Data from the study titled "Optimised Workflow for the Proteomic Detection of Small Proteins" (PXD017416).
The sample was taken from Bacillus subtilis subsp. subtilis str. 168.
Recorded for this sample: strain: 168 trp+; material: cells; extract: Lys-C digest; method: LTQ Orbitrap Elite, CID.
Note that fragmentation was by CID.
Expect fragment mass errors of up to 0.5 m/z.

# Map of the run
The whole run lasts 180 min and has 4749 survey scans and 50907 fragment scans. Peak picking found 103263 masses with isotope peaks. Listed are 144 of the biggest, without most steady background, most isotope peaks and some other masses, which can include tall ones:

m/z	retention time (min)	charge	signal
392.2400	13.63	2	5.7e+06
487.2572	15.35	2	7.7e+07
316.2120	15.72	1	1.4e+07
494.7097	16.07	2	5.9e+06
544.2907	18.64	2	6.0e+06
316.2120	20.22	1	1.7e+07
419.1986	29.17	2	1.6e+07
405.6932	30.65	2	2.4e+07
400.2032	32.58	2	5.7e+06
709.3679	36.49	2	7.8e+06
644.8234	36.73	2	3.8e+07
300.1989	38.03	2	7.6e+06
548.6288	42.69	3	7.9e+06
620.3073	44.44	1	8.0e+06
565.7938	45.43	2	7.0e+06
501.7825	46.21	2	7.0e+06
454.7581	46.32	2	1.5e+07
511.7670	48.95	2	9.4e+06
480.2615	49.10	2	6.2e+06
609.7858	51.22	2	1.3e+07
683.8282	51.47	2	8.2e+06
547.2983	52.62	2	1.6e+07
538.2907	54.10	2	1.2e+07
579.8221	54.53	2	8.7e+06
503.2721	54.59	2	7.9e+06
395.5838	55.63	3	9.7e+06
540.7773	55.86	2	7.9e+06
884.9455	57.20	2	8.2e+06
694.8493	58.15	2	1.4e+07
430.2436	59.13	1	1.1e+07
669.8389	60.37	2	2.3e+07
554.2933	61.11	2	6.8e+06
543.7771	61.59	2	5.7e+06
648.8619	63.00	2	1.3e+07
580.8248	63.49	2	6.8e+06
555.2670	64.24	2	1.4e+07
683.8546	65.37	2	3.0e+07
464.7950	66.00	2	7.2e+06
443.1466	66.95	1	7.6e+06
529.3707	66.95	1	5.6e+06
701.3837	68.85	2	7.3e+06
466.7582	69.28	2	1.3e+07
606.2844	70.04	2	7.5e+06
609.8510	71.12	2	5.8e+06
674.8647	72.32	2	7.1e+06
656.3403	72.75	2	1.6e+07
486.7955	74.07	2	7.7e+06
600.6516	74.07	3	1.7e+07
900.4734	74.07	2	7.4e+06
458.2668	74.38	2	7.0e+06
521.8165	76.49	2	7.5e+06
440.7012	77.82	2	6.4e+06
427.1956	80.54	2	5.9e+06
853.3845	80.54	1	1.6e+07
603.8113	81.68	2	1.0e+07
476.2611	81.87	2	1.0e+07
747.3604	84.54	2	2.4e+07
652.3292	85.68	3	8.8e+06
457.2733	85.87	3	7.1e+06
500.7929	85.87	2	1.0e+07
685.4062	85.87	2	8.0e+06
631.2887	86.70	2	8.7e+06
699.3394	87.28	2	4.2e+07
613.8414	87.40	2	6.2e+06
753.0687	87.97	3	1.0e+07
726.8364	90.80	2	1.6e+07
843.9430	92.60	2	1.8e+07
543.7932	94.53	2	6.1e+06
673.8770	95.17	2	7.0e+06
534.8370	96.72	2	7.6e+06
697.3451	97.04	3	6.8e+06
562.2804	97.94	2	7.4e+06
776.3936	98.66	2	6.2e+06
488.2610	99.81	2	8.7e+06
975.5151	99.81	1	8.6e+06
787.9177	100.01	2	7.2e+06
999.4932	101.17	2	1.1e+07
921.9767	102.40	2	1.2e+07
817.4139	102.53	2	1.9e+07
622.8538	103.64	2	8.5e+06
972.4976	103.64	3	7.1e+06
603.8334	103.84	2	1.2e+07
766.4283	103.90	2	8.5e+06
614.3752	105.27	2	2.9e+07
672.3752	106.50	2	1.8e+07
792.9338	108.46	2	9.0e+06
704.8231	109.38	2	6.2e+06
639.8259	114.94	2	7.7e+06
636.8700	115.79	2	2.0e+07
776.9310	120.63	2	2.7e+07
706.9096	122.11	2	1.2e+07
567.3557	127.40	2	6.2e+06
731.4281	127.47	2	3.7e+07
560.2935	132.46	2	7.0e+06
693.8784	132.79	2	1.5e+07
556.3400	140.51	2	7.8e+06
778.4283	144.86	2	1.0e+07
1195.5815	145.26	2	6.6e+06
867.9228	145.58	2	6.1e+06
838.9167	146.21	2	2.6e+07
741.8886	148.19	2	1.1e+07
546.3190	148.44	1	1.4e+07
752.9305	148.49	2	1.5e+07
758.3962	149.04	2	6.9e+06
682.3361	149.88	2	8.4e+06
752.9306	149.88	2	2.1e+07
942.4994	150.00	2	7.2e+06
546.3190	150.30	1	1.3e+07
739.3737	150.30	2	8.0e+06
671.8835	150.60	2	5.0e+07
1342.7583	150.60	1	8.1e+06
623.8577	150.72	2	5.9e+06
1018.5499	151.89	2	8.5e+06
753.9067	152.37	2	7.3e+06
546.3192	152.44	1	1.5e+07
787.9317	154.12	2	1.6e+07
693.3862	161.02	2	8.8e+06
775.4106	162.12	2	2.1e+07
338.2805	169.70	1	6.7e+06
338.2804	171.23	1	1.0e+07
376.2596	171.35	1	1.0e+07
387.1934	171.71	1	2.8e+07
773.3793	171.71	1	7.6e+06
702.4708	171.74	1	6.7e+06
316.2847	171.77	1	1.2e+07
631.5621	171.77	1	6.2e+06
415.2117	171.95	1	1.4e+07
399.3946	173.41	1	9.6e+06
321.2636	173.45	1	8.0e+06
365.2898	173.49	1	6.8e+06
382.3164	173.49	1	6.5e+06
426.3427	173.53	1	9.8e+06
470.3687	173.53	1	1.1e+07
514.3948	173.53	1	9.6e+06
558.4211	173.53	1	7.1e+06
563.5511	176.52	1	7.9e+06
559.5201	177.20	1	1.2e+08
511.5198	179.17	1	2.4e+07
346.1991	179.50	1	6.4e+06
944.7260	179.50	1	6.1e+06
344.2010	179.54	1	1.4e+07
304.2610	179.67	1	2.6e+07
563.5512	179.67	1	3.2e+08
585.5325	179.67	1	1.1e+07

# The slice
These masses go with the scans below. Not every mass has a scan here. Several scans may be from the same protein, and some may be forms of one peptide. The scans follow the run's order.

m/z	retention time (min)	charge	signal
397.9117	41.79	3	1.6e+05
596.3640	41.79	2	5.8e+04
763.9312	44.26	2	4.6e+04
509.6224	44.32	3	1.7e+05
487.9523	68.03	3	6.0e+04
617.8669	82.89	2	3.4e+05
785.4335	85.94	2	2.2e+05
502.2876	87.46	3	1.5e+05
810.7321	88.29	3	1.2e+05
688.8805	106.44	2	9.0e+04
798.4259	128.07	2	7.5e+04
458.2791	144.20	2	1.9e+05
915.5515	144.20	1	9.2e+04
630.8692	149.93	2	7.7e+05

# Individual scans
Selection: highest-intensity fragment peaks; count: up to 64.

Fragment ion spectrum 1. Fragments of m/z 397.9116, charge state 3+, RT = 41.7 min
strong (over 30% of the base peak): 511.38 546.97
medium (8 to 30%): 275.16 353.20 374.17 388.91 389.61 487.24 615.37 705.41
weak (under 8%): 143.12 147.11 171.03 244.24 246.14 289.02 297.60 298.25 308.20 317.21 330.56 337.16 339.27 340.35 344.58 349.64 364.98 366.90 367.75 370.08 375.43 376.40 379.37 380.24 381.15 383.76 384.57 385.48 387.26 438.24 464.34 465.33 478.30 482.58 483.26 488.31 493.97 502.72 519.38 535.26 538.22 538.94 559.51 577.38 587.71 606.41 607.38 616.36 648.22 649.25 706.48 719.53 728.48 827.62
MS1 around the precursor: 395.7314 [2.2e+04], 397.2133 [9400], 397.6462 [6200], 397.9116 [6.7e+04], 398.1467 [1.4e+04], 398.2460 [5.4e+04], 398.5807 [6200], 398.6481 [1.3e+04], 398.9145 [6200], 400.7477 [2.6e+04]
What it could be:
1. VAGHVLQIGAVK - 99%
Annotated peaks:
317.21: y3
374.17: y4
487.24: y5
615.37: y6
308.20: y6++
728.48: y7
511.38: y10++
546.97: y11++
171.03: b2
464.34: b5
577.38: b6
705.41: b7
353.20: b7++
143.12: a2
488.31: y5 iso1
616.36: y6 iso1
706.48: b7 iso1

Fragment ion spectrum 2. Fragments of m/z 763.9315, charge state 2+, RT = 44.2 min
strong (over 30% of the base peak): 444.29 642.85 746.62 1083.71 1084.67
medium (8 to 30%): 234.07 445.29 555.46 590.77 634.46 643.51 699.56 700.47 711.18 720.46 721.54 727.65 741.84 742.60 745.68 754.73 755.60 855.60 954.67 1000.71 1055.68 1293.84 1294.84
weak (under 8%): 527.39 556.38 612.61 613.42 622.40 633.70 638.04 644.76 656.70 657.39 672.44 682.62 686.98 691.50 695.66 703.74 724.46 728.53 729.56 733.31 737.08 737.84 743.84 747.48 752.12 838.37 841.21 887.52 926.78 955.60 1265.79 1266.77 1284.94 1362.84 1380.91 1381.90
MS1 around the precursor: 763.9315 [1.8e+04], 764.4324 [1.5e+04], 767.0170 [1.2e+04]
What it could be:
1. IEQRLSQVEPISK - 99%
Annotated peaks:
234.07: y2
672.44: y6
887.52: y8
1000.71: y9
1284.94: y11
642.85: y11++
527.39: b4
727.65: b6
855.60: b7
954.67: b8
1083.71: b9
1293.84: b11
1380.91: b12
555.46: y5-H2O
1266.77: y11-H2O
622.40: b5-H2O
1362.84: b12-H2O
612.61: a5
699.56: a6
1055.68: a9
1265.79: a11
444.29: y4 or y8++
728.53: b6 iso1
955.60: b8 iso1
1084.67: b9 iso1
1381.90: b12 iso1

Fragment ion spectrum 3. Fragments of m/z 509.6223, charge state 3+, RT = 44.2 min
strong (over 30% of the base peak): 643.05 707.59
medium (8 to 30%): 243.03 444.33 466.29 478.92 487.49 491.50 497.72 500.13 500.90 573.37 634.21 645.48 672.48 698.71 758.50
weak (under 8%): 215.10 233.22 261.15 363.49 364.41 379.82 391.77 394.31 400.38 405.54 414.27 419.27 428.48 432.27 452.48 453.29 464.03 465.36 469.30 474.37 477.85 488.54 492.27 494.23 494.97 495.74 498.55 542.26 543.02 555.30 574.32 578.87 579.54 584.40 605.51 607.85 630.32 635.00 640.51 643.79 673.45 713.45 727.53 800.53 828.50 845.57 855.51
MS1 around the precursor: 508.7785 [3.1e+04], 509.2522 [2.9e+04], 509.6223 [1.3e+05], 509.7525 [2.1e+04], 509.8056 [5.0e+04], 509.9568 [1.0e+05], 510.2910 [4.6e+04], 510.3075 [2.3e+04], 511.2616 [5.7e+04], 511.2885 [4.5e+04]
The same neutral mass as scan 2, at another charge and at about the same time. The peaks in common include that scan's b6, b7, y6 and y11++.
What it could be:
1. IEQRLSQVEPISK - 99%
Annotated peaks:
444.33: y4
573.37: y5
672.48: y6
800.53: y7
643.05: y11++
707.59: y12++
243.03: b2
640.51: b5
727.53: b6
855.51: b7
574.32: y5 iso1
673.45: y6 iso1

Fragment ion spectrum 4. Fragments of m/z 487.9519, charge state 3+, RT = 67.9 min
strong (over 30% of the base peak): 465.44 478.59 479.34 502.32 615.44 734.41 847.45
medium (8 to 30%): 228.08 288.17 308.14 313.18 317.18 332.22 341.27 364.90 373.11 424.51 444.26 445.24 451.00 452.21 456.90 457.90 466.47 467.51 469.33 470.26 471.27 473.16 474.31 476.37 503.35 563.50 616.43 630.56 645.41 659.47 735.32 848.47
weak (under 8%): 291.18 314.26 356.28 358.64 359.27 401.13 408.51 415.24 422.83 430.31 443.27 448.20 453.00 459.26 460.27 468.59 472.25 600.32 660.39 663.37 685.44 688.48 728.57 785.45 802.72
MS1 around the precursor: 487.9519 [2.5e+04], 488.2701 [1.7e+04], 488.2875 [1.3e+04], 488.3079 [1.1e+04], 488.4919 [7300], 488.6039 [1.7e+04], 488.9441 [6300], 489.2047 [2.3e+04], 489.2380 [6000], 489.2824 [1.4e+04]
What it could be:
1. ERFETAILGLGKK - 99%
Annotated peaks:
332.22: y3
445.24: y4
502.32: y5
615.44: y6
308.14: y6++
728.57: y7
364.90: y7++
451.00: y9++
663.37: b5
734.41: b6
847.45: b7
424.51: b7++
503.35: y5 iso1
616.43: y6 iso1
735.32: b6 iso1
848.47: b7 iso1

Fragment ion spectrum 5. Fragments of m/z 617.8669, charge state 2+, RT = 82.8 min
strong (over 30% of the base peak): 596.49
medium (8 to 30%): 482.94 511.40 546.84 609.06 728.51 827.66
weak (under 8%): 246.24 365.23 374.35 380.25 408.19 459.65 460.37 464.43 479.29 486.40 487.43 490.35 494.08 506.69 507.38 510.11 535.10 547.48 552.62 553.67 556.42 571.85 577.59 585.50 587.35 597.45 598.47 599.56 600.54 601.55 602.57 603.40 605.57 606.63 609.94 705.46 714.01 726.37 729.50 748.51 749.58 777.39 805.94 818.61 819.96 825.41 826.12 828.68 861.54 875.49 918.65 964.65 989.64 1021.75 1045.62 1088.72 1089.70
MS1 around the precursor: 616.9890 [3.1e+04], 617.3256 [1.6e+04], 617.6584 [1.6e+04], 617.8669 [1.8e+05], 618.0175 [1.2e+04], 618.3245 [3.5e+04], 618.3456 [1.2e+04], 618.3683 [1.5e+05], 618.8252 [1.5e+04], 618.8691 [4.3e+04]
Against scan 1, this peptide measures about 43.01 Da heavier. The peaks in common include that scan's y4, y5, y7, y10++ and y11++. Moved by the same mass: that scan's b5 to 507.38, b7 to 748.51.
What it could be:
1. (carb)-VAGHVLQIGAVK - 85%
Annotated peaks:
246.24: y2
374.35: y4
487.43: y5
728.51: y7
827.66: y8
964.65: y9
482.94: y9++
1021.75: y10
511.40: y10++
546.84: y11++
408.19: b4
507.38: b5
748.51: b7
861.54: b8
918.65: b9
989.64: b10
1088.72: b11
598.47: y6-NH3
380.25: a4
479.29: a5
609.06: prec-H2O++
729.50: y7 iso1
749.58: b7 iso1
828.68: y8 iso1
1089.70: b11 iso1

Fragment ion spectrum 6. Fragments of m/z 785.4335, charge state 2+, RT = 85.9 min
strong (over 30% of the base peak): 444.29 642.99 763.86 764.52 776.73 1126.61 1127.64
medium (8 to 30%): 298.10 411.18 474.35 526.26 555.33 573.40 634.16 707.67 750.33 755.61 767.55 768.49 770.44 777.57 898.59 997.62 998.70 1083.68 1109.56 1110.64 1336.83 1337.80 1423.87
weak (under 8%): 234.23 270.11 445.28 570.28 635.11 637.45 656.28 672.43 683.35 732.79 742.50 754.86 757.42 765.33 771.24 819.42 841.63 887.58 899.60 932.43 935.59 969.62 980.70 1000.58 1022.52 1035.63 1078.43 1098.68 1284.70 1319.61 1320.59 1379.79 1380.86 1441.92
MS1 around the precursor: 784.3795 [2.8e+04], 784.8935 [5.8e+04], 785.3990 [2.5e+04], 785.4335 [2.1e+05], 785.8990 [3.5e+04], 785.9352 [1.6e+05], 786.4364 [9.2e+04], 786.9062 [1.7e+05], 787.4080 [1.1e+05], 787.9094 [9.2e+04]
Against scan 2, the neutral mass is about 43.00 Da heavier. The peaks in common include that scan's y2, y6, y8, y9, y11 and y11++. Shifted by that mass: that scan's b4 to 570.28, b6 to 770.44, b7 to 898.59, b8 to 997.62, b9 to 1126.61.
What it could be:
1. (carb)-IEQRLSQVEPISK - 85%
Annotated peaks:
234.23: y2
444.29: y4
573.40: y5
672.43: y6
887.58: y8
1000.58: y9
1284.70: y11
642.99: y11++
707.67: y12++
570.28: b4
683.35: b5
770.44: b6
898.59: b7
997.62: b8
1126.61: b9
1336.83: b11
1423.87: b12
555.33: y5-H2O
634.16: y11-H2O++
980.70: b8-NH3
1109.56: b9-NH3
742.50: a6
969.62: a8
1098.68: a9
776.73: prec-H2O++
445.28: y4 iso1
899.60: b7 iso1
998.70: b8 iso1
1110.64: b9-NH3 iso1
1127.64: b9 iso1
1337.80: b11 iso1

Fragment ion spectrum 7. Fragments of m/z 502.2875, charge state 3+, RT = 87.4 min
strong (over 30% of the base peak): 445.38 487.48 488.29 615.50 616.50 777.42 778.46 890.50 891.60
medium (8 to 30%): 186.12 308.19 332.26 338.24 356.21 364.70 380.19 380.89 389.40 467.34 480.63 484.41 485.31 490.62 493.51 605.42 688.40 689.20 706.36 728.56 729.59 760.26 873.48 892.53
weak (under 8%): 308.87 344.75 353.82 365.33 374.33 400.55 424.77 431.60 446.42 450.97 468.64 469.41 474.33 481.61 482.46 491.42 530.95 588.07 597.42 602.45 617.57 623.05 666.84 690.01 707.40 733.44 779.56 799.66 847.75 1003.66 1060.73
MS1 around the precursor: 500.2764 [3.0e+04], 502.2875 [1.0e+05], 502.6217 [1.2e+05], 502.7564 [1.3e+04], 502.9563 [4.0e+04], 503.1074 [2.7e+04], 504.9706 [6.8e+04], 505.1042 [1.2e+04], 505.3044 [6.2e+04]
Relative to scan 4, the neutral mass is about 43.01 Da heavier. Shared peaks include that scan's y3, y4, y6, y6++, y7, y7++ and y9++. Shifted by that mass: that scan's b5 to 706.36, b6 to 777.42, b7 to 890.50.
What it could be:
1. (carb)-ERFETAILGLGKK - 80%
Annotated peaks:
332.26: y3
445.38: y4
615.50: y6
308.19: y6++
728.56: y7
364.70: y7++
799.66: y8
400.55: y8++
450.97: y9++
605.42: b4
706.36: b5
353.82: b5++
777.42: b6
389.40: b6++
890.50: b7
1003.66: b8
1060.73: b9
530.95: b9++
484.41: y5-H2O
688.40: b5-H2O
380.19: b6-H2O++
873.48: b7-NH3
493.51: b8-H2O++
446.42: y4 iso1
616.50: y6 iso1
707.40: b5 iso1
729.59: y7 iso1
778.46: b6 iso1
891.60: b7 iso1

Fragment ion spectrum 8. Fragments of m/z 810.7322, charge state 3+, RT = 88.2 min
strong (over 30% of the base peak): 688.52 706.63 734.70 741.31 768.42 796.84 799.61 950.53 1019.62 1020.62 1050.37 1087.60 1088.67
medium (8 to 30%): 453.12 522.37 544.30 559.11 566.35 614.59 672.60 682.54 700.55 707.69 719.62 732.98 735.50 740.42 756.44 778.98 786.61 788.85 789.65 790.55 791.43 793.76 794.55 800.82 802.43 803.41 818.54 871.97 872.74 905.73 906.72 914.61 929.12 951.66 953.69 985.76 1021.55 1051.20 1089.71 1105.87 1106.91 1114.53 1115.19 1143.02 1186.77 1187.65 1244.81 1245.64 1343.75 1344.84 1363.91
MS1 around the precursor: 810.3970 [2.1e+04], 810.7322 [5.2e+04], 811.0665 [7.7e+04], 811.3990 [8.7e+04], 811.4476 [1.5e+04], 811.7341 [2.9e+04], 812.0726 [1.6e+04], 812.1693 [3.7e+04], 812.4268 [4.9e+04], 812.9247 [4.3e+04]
What it could be:
1. (carb)-GEVRAYVSNPQVHFDLNEQGK - 65%
Annotated peaks:
688.52: y6
803.41: y7
950.53: y8
1087.60: y9
544.30: y9++
1186.77: y10
706.63: y12++
734.70: y19+++
818.54: b7
1019.62: b9
559.11: b10++
1244.81: b11
1343.75: b12
672.60: b12++
741.31: b13++
871.97: b15++
985.76: b17++
1050.37: b18++
951.66: y8 iso1
1020.62: b9 iso1
1088.67: y9 iso1
1187.65: y10 iso1
1245.64: b11 iso1
1344.84: b12 iso1

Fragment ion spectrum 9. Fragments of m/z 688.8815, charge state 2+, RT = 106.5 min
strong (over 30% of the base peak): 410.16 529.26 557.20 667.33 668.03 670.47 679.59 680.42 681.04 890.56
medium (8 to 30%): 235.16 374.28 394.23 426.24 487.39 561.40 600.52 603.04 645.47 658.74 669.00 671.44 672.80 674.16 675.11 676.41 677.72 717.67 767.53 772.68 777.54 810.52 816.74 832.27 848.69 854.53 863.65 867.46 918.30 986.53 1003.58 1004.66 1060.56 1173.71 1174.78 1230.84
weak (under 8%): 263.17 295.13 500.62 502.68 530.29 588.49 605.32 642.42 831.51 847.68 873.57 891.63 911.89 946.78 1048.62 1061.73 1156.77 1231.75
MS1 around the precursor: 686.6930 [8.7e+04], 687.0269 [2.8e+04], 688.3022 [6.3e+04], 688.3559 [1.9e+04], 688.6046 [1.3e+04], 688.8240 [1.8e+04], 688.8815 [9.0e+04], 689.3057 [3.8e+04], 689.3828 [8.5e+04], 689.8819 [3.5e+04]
What it could be:
1. (carb)-ERFETAILGLGK - 25%
Annotated peaks:
374.28: y4
487.39: y5
600.52: y6
772.68: y8
1048.62: y10
603.04: y11++
605.32: b4
777.54: b6
890.56: b7
1003.58: b8
1060.56: b9
1173.71: b10
1230.84: b11
588.49: b4-NH3
873.57: b7-NH3
986.53: b8-NH3
1156.77: b10-NH3
679.59: prec-H2O++
891.63: b7 iso1
1004.66: b8 iso1
1061.73: b9 iso1
1174.78: b10 iso1
1231.75: b11 iso1

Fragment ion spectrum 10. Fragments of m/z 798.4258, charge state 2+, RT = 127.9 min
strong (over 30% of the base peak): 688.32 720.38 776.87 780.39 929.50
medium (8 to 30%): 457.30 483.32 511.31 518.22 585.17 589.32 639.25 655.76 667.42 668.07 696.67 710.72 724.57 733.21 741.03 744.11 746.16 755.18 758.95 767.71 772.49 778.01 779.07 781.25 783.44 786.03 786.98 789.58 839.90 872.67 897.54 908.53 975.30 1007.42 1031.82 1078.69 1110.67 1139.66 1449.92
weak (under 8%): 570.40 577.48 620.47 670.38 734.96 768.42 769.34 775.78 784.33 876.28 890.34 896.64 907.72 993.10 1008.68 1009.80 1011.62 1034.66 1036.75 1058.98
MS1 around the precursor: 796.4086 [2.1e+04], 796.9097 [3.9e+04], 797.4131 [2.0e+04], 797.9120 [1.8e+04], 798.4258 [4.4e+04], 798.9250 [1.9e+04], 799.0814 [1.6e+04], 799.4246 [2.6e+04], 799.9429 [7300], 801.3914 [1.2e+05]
What it could be:
1. (carb)-IEGGGPIGAIVADANAK - 85%
Annotated peaks:
518.22: y5
589.32: y6
688.32: y7
872.67: y9
929.50: y10
1139.66: y12
570.40: y12++
720.38: y16++
457.30: b5
667.42: b7
724.57: b8
908.53: b10
1007.42: b11
1078.69: b12
1449.92: b16
670.38: y7-H2O
783.44: y8-H2O
890.34: b10-H2O
639.25: a7
789.58: prec-H2O++
784.33: y8-H2O iso1

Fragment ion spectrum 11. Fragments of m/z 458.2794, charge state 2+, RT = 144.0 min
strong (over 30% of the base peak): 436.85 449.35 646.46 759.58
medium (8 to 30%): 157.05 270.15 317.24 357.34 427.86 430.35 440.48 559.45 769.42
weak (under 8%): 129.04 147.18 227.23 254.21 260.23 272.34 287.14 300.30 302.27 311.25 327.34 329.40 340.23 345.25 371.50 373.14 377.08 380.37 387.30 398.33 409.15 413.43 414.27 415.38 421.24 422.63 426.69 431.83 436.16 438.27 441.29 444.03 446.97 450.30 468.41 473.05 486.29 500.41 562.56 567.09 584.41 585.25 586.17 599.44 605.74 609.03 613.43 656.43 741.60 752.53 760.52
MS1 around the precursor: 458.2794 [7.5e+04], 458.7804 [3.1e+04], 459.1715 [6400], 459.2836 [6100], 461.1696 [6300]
What it could be:
1. (carb)-ILSELGIK - 85%
Annotated peaks:
147.18: y1
260.23: y2
317.24: y3
430.35: y4
559.45: y5
646.46: y6
759.58: y7
380.37: y7++
157.05: b1
270.15: b2
357.34: b3
486.29: b4
599.44: b5
656.43: b6
769.42: b7
300.30: y3-NH3
468.41: b4-H2O
329.40: a3
449.35: prec-H2O++
760.52: y7 iso1

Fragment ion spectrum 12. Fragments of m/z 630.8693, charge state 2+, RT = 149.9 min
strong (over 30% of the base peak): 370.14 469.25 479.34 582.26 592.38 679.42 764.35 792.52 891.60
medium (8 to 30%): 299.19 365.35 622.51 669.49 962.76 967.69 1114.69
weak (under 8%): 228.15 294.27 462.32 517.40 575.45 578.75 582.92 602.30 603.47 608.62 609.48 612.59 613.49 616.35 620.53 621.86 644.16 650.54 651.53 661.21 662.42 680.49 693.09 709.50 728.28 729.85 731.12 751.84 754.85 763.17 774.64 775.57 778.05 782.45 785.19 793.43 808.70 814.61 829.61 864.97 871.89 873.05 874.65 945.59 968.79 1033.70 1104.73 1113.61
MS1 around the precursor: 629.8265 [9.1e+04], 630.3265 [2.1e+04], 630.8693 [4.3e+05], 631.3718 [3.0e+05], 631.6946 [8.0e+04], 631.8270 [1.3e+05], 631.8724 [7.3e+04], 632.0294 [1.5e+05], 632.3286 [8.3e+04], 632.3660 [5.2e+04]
What it could be:
1. (carb)-LAAAVLSINAFK - 90%
Annotated peaks:
294.27: y2
365.35: y3
479.34: y4
592.38: y5
679.42: y6
792.52: y7
891.60: y8
962.76: y9
1033.70: y10
517.40: y10++
1104.73: y11
228.15: b2
299.19: b3
370.14: b4
469.25: b5
669.49: b7
782.45: b8
967.69: b10
1114.69: b11
462.32: y4-NH3
575.45: y5-NH3
662.42: y6-NH3
775.57: y7-NH3
874.65: y8-NH3
945.59: y9-NH3
651.53: b7-H2O
680.49: y6 iso1
793.43: y7 iso1
968.79: b10 iso1

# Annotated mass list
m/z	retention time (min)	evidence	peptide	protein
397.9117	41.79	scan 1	VAGHVLQIGAVK	aroC
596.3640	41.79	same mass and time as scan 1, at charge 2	VAGHVLQIGAVK	aroC
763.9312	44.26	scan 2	IEQRLSQVEPISK	hslO
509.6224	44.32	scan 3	IEQRLSQVEPISK	hslO
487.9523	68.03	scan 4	ERFETAILGLGKK	hslO
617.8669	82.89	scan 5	(carb)-VAGHVLQIGAVK	aroC
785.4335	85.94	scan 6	(carb)-IEQRLSQVEPISK	hslO
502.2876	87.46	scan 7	(carb)-ERFETAILGLGKK (uncertain)	hslO, if the peptide is right
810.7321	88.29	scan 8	(carb)-GEVRAYVSNPQVHFDLNEQGK (uncertain)	hslO, if the peptide is right
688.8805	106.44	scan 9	(carb)-ERFETAILGLGK (only a guess)	hslO, if the peptide is right
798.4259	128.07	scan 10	(carb)-IEGGGPIGAIVADANAK	hslO
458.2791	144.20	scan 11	(carb)-ILSELGIK	aroC
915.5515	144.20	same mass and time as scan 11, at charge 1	(carb)-ILSELGIK	aroC
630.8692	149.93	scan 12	(carb)-LAAAVLSINAFK	aroC

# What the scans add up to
- Scans 1, 5, 11 and 12: 3 peptides of Chorismate synthase (aroC, P31104). These scans cover residues 151-170 and 245-256 of its 390 residues.
- Scans 2, 3, 4, 6 and 10: 3 peptides of 33 kDa chaperonin (hslO, P37565). These scans cover residues 66-82, 191-203 and 240-252 of its 291 residues. Scans 7, 8 and 9 may belong here too.